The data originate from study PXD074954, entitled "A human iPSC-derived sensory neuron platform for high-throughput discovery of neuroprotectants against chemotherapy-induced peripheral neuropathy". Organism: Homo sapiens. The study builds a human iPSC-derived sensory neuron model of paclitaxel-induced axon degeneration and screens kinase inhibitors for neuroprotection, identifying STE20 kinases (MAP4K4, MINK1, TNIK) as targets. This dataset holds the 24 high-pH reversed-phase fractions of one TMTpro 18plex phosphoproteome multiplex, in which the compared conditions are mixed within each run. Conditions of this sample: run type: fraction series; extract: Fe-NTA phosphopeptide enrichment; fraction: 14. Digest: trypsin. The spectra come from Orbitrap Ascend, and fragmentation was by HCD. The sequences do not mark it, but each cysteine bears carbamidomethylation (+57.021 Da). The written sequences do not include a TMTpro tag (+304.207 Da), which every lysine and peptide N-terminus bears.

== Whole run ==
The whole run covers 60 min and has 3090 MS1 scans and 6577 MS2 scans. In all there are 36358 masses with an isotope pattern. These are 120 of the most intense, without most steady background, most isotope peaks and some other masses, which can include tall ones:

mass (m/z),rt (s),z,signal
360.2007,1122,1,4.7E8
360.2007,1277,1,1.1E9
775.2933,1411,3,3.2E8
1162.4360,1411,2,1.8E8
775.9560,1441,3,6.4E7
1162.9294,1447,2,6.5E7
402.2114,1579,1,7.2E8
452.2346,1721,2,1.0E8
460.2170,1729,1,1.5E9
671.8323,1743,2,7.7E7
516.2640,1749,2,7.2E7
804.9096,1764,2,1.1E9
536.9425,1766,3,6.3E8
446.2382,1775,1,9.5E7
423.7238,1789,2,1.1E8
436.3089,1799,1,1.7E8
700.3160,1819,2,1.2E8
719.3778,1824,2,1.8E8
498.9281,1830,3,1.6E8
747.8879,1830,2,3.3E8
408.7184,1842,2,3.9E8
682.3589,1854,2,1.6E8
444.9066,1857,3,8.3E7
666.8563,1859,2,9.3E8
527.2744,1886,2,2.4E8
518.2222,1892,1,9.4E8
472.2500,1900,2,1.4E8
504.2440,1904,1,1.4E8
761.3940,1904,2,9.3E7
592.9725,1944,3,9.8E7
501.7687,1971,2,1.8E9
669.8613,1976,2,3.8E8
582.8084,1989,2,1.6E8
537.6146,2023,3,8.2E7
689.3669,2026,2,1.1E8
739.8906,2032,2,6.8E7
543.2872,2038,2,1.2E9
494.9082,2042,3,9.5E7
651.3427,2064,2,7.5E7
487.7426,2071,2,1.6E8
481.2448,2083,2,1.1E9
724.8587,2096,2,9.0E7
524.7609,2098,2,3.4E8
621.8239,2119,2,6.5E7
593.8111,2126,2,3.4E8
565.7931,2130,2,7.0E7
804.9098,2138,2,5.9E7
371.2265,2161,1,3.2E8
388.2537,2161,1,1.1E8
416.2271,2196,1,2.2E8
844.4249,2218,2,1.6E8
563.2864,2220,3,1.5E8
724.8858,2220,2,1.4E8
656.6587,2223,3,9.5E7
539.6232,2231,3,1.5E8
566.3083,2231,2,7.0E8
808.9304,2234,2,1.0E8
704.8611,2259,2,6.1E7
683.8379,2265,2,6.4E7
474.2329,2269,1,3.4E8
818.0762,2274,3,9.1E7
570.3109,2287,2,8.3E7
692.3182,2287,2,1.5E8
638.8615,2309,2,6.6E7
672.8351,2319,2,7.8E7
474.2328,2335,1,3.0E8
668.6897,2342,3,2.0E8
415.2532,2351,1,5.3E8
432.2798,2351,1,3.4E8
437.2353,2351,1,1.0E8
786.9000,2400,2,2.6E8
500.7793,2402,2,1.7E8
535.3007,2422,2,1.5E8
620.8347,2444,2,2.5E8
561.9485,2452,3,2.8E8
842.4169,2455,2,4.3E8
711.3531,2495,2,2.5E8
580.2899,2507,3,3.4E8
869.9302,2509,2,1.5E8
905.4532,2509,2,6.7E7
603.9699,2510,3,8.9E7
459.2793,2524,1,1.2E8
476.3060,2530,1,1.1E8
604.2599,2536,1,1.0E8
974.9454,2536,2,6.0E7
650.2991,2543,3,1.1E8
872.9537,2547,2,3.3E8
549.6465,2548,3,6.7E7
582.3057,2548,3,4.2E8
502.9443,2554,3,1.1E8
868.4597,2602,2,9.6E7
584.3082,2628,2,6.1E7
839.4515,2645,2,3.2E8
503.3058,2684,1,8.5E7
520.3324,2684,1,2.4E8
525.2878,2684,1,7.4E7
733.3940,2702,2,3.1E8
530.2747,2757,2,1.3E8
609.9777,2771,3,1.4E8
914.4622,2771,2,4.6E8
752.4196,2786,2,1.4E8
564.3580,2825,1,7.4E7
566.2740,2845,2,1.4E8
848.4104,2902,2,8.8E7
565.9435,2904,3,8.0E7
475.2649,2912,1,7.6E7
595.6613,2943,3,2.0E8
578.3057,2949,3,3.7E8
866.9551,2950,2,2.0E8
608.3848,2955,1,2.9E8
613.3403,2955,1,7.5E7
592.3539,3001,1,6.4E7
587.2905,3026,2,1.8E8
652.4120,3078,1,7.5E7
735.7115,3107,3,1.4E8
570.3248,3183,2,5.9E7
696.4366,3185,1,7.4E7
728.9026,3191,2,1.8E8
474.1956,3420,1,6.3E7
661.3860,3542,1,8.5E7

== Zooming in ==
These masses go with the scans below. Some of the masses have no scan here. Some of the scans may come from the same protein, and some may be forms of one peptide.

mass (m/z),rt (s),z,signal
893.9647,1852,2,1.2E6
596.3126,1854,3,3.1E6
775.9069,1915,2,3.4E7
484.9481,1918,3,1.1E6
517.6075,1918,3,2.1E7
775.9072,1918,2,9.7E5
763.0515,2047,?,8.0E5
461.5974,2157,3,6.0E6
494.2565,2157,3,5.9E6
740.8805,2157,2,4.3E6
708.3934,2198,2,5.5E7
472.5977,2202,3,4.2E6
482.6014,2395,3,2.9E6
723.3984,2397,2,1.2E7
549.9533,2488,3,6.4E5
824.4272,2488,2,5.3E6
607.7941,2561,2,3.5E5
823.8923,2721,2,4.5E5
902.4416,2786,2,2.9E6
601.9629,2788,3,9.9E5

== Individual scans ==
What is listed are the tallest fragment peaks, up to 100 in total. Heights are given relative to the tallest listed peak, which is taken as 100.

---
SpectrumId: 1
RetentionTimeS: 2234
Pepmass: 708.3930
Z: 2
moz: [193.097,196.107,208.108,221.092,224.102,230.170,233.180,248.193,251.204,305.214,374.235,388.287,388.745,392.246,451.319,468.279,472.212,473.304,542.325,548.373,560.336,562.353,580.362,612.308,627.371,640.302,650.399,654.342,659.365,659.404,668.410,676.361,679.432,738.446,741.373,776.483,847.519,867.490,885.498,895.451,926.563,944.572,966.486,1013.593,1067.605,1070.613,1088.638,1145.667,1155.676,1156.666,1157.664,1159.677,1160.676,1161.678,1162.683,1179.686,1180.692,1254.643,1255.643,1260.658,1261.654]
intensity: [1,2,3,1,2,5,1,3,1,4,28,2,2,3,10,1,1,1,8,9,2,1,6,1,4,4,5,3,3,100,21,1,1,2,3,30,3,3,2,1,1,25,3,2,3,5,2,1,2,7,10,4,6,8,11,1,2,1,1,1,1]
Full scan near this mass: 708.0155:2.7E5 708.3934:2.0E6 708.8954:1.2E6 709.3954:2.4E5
Explained peaks: 305.214 (intact tag), 388.745 (y4++), 451.319 (y1+), 472.212 (b1+), 542.325 (b3-H3PO4+), 562.353 (y2-H2O+), 580.362 (y2+), 612.308 (a3+), 640.302 (b3+), 659.404 (p-H3PO4++), 679.432 (y3+), 738.446 (b5-H3PO4+), 776.483 (y4+), 847.519 (y5+), 867.490 (b6-H3PO4+), 926.563 (y6-H2O+), 944.572 (y6+)
Best match: S(ph)PAPVEK - 0.99

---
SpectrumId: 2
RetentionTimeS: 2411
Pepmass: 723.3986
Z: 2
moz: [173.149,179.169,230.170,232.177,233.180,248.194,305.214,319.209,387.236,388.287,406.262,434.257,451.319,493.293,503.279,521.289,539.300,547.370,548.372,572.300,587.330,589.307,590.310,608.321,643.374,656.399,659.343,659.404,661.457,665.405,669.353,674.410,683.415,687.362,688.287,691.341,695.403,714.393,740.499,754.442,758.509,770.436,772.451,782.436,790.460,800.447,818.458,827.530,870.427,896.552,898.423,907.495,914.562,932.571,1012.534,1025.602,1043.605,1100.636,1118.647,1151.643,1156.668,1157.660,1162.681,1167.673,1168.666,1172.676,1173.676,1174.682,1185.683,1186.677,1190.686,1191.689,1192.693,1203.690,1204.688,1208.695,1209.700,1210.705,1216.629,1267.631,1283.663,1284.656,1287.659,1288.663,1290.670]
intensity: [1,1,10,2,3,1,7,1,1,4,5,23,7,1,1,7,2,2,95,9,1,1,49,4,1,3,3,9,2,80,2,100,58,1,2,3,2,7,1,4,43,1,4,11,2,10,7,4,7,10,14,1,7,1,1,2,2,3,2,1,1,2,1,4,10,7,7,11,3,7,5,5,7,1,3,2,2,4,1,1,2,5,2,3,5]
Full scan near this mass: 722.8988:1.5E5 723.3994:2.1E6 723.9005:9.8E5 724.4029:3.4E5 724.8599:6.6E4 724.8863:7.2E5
Explained peaks: 305.214 (intact tag), 406.262 (a1+), 434.257 (b1+), 451.319 (y1+), 493.293 (a2+), 503.279 (b2-H2O+), 521.289 (b2+), 548.372 (y2+), 590.310 (b3-H3PO4+), 661.457 (y3+), 674.410 (p-H3PO4++), 687.362 (b4-H3PO4+), 688.287 (b3+), 714.393 (p-H2O++), 740.499 (y4-H2O+), 758.509 (y4+), 800.447 (b5-H3PO4+), 827.530 (y5-H3PO4+), 870.427 (a5+), 898.423 (b5+), 907.495 (y5-H2O+), 914.562 (y6-H3PO4+), 1012.534 (y6+)
Best match: ESS(ph)PLPK - 0.99

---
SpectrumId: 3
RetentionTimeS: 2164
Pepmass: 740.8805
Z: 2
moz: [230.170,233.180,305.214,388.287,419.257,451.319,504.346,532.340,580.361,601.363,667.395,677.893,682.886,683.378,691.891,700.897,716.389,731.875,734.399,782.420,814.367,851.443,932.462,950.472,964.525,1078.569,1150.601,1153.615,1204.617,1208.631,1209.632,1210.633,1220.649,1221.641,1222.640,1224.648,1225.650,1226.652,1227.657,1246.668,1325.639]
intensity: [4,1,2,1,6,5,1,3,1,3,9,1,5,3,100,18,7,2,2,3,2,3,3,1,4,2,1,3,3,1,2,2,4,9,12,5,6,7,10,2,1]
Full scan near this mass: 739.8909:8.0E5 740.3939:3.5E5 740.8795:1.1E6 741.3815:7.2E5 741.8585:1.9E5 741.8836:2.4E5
Explained peaks: 305.214 (intact tag), 419.257 (b1+), 451.319 (y1+), 504.346 (a2+), 532.340 (b2+), 580.361 (y2+), 601.363 (b3-H3PO4+), 667.395 (y3+), 691.891 (p-H3PO4++), 716.389 (b4-H3PO4+), 731.875 (p-H2O++), 782.420 (y4+), 814.367 (b4+), 851.443 (y5-H3PO4+), 932.462 (b6-H3PO4+), 964.525 (y6-H3PO4+)
Best match: NLS(ph)DSEK - 0.99

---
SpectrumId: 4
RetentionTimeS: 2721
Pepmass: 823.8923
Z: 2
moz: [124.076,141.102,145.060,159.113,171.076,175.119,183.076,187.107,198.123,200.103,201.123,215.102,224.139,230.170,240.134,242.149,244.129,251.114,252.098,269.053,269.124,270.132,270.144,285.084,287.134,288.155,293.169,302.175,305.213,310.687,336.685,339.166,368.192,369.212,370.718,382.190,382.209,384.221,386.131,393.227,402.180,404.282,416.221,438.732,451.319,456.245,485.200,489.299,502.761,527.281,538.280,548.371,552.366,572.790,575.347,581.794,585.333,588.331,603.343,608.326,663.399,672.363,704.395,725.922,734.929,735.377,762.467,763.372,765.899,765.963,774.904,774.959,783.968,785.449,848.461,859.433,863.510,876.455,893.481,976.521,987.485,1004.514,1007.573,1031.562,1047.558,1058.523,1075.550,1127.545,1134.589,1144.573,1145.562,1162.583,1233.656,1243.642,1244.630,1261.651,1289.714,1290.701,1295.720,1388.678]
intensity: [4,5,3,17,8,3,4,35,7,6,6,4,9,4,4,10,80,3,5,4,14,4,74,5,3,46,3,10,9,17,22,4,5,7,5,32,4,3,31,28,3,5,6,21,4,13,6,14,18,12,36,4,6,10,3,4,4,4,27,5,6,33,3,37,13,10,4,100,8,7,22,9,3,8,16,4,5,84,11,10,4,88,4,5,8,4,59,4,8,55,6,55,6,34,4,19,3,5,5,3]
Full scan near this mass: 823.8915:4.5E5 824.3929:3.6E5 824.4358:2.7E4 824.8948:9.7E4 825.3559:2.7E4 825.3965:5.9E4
Explained peaks: 187.107 (y2-H3PO4+), 200.103 (internal QA), 201.123 (internal VT), 242.149 (internal LQ), 269.053 (internal TS(ph)), 269.124 (internal QAS-H2O), 285.084 (y2+), 287.134 (internal QAS), 288.155 (y3-H3PO4+), 305.213 (intact tag), 386.131 (y3+), 402.180 (internal CLQ), 485.200 (y4+), 489.299 (b2+), 575.347 (a3+), 585.333 (b3-H2O+), 603.343 (b3+), 735.377 (a4+), 763.372 (b4+), 774.904 (p-H3PO4++), 848.461 (a5+), 859.433 (b5-NH3+), 876.455 (b5+), 976.521 (a6+), 987.485 (b6-NH3+), 1004.514 (b6+), 1047.558 (a7+), 1058.523 (b7-NH3+), 1075.550 (b7+), 1134.589 (a8+), 1144.573 (b8-H2O+), 1145.562 (b8-NH3+), 1162.583 (b8+), 1233.656 (a9+), 1243.642 (b9-H2O+), 1244.630 (b9-NH3+), 1261.651 (b9+)
Best match: PSNCLQASVTS(ph)V - 0.98

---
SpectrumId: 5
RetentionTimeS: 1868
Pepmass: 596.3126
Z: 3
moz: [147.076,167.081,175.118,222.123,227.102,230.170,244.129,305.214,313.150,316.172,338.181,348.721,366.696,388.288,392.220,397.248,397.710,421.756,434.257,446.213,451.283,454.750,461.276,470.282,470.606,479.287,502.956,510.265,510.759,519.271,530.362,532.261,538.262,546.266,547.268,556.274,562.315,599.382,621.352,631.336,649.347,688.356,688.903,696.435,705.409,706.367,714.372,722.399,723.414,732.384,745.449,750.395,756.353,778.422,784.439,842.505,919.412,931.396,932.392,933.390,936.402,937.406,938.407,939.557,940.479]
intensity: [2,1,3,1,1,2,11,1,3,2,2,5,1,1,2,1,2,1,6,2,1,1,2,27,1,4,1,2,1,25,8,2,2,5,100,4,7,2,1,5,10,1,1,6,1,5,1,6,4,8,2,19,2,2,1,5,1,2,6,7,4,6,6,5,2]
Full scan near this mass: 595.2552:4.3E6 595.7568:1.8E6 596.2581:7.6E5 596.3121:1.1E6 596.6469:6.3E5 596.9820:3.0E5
Explained peaks: 147.076 (y1+), 227.102 (y2-NH3+), 244.129 (y2+), 305.214 (intact tag), 313.150 (y3-H3PO4+), 421.756 (y5-H3PO4++), 434.257 (b1+), 470.282 (y6-H3PO4++), 510.265 (y6-H2O++), 510.759 (y6-NH3++), 519.271 (y6++), 530.362 (internal PK), 562.315 (b2+), 621.352 (a3+), 631.336 (b3-H2O+), 649.347 (b3+), 688.903 (b7++), 722.399 (a4+), 723.414 (b8-H3PO4++), 732.384 (b4-H2O+), 745.449 (y4-H3PO4+), 750.395 (b4+), 842.505 (y5-H3PO4+), 939.557 (y6-H3PO4+), 940.479 (y5+)
Best match: EQSTPPKS(ph)PQ - 0.99

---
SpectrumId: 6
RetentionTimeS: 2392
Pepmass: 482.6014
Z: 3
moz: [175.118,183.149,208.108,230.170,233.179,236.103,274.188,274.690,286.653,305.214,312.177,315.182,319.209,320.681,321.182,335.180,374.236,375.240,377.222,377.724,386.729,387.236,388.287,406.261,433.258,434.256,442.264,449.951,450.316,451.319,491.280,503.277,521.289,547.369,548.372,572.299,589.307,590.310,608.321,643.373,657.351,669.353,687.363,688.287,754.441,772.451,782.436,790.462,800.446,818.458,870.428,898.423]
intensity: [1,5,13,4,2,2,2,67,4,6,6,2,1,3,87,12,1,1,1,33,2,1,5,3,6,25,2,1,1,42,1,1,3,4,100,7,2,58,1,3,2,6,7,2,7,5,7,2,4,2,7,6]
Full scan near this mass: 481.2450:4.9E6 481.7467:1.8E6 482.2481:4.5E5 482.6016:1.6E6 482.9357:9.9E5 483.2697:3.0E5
Same neutral mass as scan 2, in a different charge state and at about the same time. The peaks in common include that scan's b1+, b2+, b3+, b5+, y1+ and y2+.
Explained peaks: 274.690 (y2++), 305.214 (intact tag), 406.261 (a1+), 434.256 (b1+), 451.319 (y1+), 503.277 (b2-H2O+), 521.289 (b2+), 548.372 (y2+), 590.310 (b3-H3PO4+), 687.363 (b4-H3PO4+), 688.287 (b3+), 800.446 (b5-H3PO4+), 870.428 (a5+), 898.423 (b5+)
Best match: ESS(ph)PLPK - 0.98

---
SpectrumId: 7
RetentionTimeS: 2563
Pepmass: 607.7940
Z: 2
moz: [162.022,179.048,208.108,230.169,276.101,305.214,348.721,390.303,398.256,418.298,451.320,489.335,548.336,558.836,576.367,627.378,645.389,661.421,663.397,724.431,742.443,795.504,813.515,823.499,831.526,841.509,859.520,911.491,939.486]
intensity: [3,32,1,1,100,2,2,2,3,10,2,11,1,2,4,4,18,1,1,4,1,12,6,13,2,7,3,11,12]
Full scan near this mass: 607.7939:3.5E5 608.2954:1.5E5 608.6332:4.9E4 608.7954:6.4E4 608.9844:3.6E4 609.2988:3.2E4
Explained peaks: 179.048 (y1+), 276.101 (y2+), 305.214 (intact tag), 390.303 (a1+), 418.298 (b1+), 489.335 (b2+), 576.367 (b3+), 645.389 (b4-H3PO4+), 742.443 (b5-H3PO4+), 841.509 (b6-H3PO4+), 911.491 (a6+), 939.486 (b6+)
Best match: LASS(ph)PVPC - 0.99

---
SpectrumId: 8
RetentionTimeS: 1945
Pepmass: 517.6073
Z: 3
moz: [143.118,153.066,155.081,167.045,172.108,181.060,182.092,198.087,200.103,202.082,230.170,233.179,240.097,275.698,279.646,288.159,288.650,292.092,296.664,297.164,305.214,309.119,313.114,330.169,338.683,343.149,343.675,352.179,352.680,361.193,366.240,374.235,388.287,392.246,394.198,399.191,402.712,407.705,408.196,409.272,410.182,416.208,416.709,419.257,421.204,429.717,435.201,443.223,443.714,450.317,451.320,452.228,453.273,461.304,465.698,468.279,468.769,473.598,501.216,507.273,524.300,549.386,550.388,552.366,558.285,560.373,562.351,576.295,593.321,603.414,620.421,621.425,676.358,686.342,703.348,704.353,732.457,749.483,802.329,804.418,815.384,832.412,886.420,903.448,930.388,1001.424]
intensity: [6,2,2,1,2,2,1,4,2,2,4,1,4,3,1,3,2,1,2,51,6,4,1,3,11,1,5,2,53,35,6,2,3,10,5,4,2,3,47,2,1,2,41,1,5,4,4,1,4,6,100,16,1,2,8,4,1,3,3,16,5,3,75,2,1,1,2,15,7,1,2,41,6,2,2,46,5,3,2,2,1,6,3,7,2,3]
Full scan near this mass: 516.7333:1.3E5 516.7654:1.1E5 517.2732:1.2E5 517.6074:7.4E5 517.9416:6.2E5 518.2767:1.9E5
Explained peaks: 172.108 (internal QA-CO), 200.103 (internal QA), 275.698 (y2++), 305.214 (intact tag), 392.246 (b1+), 451.320 (y1+), 507.273 (b2+), 550.388 (y2+), 576.295 (b3-H3PO4+), 603.414 (y3-H2O+), 621.425 (y3+), 704.353 (b4-H3PO4+), 732.457 (y4-NH3+), 749.483 (y4+), 802.329 (b4+), 832.412 (b5-H3PO4+), 903.448 (b6-H3PO4+), 930.388 (b5+), 1001.424 (b6+)
Best match: SDS(ph)QQAVK - 0.99

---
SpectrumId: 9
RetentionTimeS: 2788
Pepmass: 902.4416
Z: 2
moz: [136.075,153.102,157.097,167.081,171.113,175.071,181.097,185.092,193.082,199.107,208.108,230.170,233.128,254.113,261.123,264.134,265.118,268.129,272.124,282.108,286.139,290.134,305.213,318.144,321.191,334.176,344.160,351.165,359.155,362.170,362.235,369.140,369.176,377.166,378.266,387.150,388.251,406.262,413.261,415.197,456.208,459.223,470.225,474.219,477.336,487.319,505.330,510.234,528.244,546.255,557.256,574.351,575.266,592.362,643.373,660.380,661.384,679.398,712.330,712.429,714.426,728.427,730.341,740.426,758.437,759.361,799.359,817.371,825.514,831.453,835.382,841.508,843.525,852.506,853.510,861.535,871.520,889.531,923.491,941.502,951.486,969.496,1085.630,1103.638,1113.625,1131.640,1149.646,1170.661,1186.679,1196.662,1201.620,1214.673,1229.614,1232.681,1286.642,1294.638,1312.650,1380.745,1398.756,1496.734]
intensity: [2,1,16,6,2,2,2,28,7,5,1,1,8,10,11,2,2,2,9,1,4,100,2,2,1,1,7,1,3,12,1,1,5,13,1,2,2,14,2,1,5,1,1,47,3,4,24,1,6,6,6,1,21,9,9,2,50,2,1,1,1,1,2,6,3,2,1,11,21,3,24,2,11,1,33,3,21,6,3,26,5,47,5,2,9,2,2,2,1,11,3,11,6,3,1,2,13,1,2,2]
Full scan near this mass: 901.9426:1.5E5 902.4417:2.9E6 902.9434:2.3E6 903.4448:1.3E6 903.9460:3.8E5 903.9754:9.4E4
Explained peaks: 136.075 (imm Y), 157.097 (internal PS-CO), 167.081 (internal PS-H2O), 171.113 (internal TP-CO), 175.071 (y2-H2O+), 181.097 (internal TP-H2O), 185.092 (internal PS), 193.082 (y2+), 199.107 (internal TP), 233.128 (internal PY-CO), 261.123 (internal PY), 265.118 (internal YT), 268.129 (internal TPS-H2O), 272.124 (y3-H2O+), 286.139 (internal TPS), 290.134 (y3+), 305.213 (intact tag), 344.160 (internal PYT-H2O), 359.155 (y4-H2O+), 362.170 (internal PYT), 369.176 (internal PSPS), 377.166 (y4+), 378.266 (a1+), 406.262 (b1+), 456.208 (y5-H2O+), 459.223 (internal PYTP), 474.219 (y5+), 477.336 (a2+), 487.319 (b2-H2O+), 505.330 (b2+), 546.255 (internal PYTPS), 557.256 (y6-H2O+), 574.351 (b3-H2O+), 575.266 (y6+), 592.362 (b3+), 661.384 (b4-H3PO4+), 758.437 (b5-H3PO4+), 759.361 (b4+), 817.371 (y8-H2O+), 835.382 (y8+), 871.520 (b6-H3PO4+), 941.502 (a6+), 951.486 (b6-H2O+), 969.496 (b6+), 1131.640 (b8-H3PO4+), 1201.620 (a8+), 1229.614 (b8+), 1232.681 (b9-H3PO4+), 1312.650 (b9-H2O+), 1496.734 (b11-H2O+)
Best match: TVSS(ph)PIPYTPSPSS - 0.98

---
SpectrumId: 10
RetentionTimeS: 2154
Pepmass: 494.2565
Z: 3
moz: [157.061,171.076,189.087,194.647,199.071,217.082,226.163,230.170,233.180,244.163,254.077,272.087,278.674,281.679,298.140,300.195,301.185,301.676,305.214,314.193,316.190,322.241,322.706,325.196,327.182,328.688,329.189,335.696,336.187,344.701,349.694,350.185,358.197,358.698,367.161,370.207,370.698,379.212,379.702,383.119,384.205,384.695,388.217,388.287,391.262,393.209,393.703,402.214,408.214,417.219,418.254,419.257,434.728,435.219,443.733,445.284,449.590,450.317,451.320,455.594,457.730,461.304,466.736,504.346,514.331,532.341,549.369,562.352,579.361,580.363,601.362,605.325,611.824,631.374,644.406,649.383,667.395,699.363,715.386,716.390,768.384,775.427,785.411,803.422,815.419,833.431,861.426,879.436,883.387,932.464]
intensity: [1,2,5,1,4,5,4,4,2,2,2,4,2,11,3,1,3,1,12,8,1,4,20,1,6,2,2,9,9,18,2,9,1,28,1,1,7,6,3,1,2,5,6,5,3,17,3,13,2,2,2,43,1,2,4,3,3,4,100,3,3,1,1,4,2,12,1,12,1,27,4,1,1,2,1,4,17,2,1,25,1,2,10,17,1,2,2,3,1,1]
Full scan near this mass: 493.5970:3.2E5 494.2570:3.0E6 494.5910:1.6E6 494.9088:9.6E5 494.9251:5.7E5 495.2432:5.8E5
The same neutral mass as scan 3, in a different charge state and at about the same time. The peaks in common include that scan's b1+, b2+, y1+, y2+ and y3+.
Explained peaks: 189.087 (internal SE-CO), 199.071 (internal SE-H2O), 217.082 (internal SE), 226.163 (y1++), 281.679 (y2-H2O++), 305.214 (intact tag), 325.196 (y3-H2O++), 391.262 (a1+), 419.257 (b1+), 451.320 (y1+), 504.346 (a2+), 514.331 (b2-H2O+), 532.341 (b2+), 562.352 (y2-H2O+), 580.363 (y2+), 601.362 (b3-H3PO4+), 649.383 (y3-H2O+), 667.395 (y3+), 716.390 (b4-H3PO4+), 803.422 (b5-H3PO4+), 883.387 (b5-H2O+), 932.464 (b6-H3PO4+)
Best match: NLS(ph)DSEK - 0.99

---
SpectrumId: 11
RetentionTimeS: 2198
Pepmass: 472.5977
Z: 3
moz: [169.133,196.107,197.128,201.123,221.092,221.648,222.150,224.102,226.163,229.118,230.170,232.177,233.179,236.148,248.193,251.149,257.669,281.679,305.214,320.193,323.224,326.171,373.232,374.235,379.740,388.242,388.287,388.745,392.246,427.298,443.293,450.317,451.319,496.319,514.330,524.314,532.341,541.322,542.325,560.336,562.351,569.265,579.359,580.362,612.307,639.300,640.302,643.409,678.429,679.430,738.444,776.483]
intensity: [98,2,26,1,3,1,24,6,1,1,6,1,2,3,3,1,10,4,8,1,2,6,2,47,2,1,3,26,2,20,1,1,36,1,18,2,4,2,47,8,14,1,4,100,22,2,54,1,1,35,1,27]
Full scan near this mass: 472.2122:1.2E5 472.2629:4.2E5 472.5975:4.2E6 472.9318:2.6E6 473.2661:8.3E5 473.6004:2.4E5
Same neutral mass as scan 1, at another charge. Shared peaks include scan 1's b3+, y1+, y2+, y3+, y4+ and y4++.
Explained peaks: 169.133 (internal PV-CO), 197.128 (internal PV), 201.123 (internal VE-CO), 226.163 (y1++), 229.118 (internal VE), 281.679 (y2-H2O++), 305.214 (intact tag), 326.171 (internal PVE), 379.740 (y4-H2O++), 388.745 (y4++), 451.319 (y1+), 542.325 (b3-H3PO4+), 562.351 (y2-H2O+), 569.265 (b2+), 580.362 (y2+), 612.307 (a3+), 640.302 (b3+), 679.430 (y3+), 738.444 (b5-H3PO4+), 776.483 (y4+)
Best match: S(ph)PAPVEK - 0.99

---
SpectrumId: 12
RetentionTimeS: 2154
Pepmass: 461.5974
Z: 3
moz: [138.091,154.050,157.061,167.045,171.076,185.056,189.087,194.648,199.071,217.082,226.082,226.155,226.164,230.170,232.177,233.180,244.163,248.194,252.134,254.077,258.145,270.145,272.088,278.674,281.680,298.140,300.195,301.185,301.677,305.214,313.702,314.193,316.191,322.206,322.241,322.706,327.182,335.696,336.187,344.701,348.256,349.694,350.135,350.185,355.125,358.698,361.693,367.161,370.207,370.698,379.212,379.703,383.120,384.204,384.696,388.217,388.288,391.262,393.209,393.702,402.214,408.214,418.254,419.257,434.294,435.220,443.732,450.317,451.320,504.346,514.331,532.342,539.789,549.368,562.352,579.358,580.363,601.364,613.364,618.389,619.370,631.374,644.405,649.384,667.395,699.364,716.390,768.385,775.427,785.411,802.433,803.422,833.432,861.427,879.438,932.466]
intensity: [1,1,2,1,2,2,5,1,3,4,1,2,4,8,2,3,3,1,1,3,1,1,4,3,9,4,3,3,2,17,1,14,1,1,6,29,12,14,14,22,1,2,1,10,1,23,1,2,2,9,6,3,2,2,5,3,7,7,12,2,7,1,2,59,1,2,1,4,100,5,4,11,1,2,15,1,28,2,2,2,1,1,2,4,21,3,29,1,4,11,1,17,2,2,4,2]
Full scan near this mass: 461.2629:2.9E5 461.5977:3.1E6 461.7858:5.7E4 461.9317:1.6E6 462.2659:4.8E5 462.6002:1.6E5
Relative to scan 3, the neutral mass is about 97.98 Da lighter. The peaks in common include scan 3's b1+, b2+, y1+, y2+ and y3+. Moved by the same mass: scan 3's b4+ to 716.390.
Explained peaks: 157.061 (internal S(-h2o)D-CO), 167.045 (internal S(-h2o)D-H2O), 185.056 (internal S(-h2o)D), 189.087 (internal SE-CO), 199.071 (internal SE-H2O), 217.082 (internal SE), 226.164 (y1++), 254.077 (internal S(-h2o)DS-H2O), 272.088 (internal S(-h2o)DS), 281.680 (y2-H2O++), 298.140 (internal LS(-h2o)D), 305.214 (intact tag), 391.262 (a1+), 419.257 (b1+), 434.294 (y1-NH3+), 451.320 (y1+), 504.346 (a2+), 514.331 (b2-H2O+), 532.342 (b2+), 562.352 (y2-H2O+), 580.363 (y2+), 601.364 (b3+), 649.384 (y3-H2O+), 667.395 (y3+), 699.364 (b4-NH3+), 716.390 (b4+), 775.427 (a5+), 785.411 (b5-H2O+), 803.422 (b5+), 833.432 (y5-H2O+), 932.466 (b6+)
Best match: NLS(-h2o)DSEK - 0.80; else NLSD(-h2o)SEK - 0.10
Positional isomers that this scan does not fully resolve.

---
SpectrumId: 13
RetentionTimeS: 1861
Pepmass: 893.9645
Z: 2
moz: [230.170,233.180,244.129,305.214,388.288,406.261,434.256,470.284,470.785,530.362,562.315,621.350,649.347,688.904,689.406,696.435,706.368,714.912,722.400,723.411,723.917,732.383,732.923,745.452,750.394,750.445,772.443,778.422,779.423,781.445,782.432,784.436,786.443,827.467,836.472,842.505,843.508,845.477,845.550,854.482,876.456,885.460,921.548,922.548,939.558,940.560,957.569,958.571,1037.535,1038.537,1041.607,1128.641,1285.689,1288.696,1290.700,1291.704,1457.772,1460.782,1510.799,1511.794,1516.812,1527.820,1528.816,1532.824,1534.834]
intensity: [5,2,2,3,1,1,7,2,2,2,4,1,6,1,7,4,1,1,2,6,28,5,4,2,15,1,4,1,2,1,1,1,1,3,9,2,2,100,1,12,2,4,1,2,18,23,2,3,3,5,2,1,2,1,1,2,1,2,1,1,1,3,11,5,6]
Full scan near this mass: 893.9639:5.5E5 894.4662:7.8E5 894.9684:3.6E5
The same neutral mass as scan 5, at another charge and at about the same time. Recurring here: scan 5's b1+, b2+, b3+, b4+, b7++ and y2+.
Explained peaks: 244.129 (y2+), 305.214 (intact tag), 406.261 (a1+), 434.256 (b1+), 470.284 (y6-H3PO4++), 562.315 (b2+), 621.350 (a3+), 649.347 (b3+), 688.904 (b7++), 722.400 (a4+), 723.411 (b8-H3PO4++), 732.383 (b4-H2O+), 745.452 (y4-H3PO4+), 750.394 (b4+), 842.505 (y5-H3PO4+), 843.508 (y5-H3PO4+ iso1), 885.460 (p-NH3++), 939.558 (y6-H3PO4+), 1037.535 (y6+)
Best match: EQSTPPKS(ph)PQ - 0.99

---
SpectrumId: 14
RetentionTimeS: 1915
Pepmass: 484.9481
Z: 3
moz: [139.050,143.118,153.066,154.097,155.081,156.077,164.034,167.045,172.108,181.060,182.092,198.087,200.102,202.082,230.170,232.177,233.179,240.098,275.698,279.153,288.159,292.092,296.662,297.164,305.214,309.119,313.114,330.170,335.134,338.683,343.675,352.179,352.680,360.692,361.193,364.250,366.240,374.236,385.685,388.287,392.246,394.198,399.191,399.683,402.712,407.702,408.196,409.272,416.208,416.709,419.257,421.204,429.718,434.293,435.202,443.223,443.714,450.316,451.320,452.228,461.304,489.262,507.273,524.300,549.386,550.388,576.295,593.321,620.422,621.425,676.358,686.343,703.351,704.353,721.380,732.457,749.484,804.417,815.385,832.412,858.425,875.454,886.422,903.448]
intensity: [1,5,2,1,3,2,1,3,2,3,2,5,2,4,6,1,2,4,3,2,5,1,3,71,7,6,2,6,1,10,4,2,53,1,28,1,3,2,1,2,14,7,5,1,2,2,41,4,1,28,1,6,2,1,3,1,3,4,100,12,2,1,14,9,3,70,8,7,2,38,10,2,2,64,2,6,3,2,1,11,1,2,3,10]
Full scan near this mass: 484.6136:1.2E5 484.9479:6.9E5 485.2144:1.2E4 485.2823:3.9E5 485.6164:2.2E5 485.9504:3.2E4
Against scan 8, this peptide measures about 97.98 Da lighter. Shared peaks include that scan's b1+, b2+, y1+, y2+, y2++, y3+ and y4+. Shifted by that mass: scan 8's b4+ to 704.353, b5+ to 832.412, b6+ to 903.448.
Explained peaks: 172.108 (internal QA-CO), 198.087 (internal S(-h2o)Q), 200.102 (internal QA), 275.698 (y2++), 305.214 (intact tag), 313.114 (internal DS(-h2o)Q), 364.250 (a1+), 392.246 (b1+), 434.293 (y1-NH3+), 451.320 (y1+), 489.262 (b2-H2O+), 507.273 (b2+), 550.388 (y2+), 576.295 (b3+), 621.425 (y3+), 676.358 (a4+), 686.343 (b4-H2O+), 704.353 (b4+), 732.457 (y4-NH3+), 749.484 (y4+), 804.417 (a5+), 815.385 (b5-NH3+), 832.412 (b5+), 875.454 (a6+), 886.422 (b6-NH3+), 903.448 (b6+)
Best match: SDS(-h2o)QQAVK - 0.90

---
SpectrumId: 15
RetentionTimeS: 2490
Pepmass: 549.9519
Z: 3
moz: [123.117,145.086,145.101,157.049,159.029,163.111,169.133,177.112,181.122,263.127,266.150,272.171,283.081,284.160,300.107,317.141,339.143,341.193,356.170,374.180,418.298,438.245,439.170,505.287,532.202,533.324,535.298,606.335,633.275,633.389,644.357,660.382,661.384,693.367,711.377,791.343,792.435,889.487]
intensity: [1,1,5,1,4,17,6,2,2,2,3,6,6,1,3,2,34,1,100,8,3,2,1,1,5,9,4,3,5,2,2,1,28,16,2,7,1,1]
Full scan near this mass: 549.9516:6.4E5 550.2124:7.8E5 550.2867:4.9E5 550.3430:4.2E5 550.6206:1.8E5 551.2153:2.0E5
Explained peaks: 266.150 (internal APP), 272.171 (y2+), 284.160 (internal PVS), 317.141 (y5++), 341.193 (y3-H3PO4+), 418.298 (b1+), 438.245 (y4-H3PO4+), 439.170 (y3+), 533.324 (b2+), 535.298 (y5-H3PO4+), 606.335 (y6-H3PO4+), 633.275 (y5+), 633.389 (a3+), 644.357 (b3-NH3+), 661.384 (b3+), 693.367 (y7-H3PO4+), 791.343 (y7+), 792.435 (y8-H3PO4+), 889.487 (y9-H3PO4+)
Best match: LDQPVSAPPS(ph)PR - 0.99

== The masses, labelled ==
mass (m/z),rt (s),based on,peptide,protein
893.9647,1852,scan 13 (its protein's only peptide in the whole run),EQSTPPKS(ph)PQ,LARP4B (rests on one peptide)
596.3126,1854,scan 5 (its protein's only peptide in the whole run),EQSTPPKS(ph)PQ,LARP4B (rests on one peptide)
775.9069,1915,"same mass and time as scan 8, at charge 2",SDS(ph)QQAVK,SNX17
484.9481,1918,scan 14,SDS(-h2o)QQAVK,SNX17
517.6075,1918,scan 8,SDS(ph)QQAVK,SNX17
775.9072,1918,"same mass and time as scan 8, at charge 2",SDS(ph)QQAVK,SNX17
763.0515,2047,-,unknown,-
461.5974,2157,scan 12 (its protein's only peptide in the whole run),NLS(-h2o)DSEK (site uncertain),TFAM (rests on one peptide)
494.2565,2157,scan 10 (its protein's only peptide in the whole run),NLS(ph)DSEK,TFAM (rests on one peptide)
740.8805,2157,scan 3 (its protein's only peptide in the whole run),NLS(ph)DSEK,TFAM (rests on one peptide)
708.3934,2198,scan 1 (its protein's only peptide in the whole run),S(ph)PAPVEK,ZNF608 (or a close relative) (rests on one peptide)
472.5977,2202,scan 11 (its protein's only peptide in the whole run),S(ph)PAPVEK,ZNF608 (or a close relative) (rests on one peptide)
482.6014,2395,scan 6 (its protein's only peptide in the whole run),ESS(ph)PLPK,ZNF532 (rests on one peptide)
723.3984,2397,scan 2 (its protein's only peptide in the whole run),ESS(ph)PLPK,ZNF532 (rests on one peptide)
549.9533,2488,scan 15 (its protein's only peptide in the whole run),LDQPVSAPPS(ph)PR,CCDC6 (rests on one peptide)
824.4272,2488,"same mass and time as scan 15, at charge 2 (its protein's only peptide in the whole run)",LDQPVSAPPS(ph)PR,CCDC6 (rests on one peptide)
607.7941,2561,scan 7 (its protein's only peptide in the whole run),LASS(ph)PVPC,INTU (rests on one peptide)
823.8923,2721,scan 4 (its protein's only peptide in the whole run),PSNCLQASVTS(ph)V,STOX2 (rests on one peptide)
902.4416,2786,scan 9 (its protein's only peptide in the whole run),TVSS(ph)PIPYTPSPSS,CCDC6 (rests on one peptide)
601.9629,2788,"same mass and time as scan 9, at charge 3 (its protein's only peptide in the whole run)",TVSS(ph)PIPYTPSPSS,CCDC6 (rests on one peptide)

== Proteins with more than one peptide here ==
- Scans 9 and 15: 2 peptides of Coiled-coil domain-containing protein 6 (CCDC6, Q16204). These scans cover residues 235-246 and 349-362 of its 474 residues.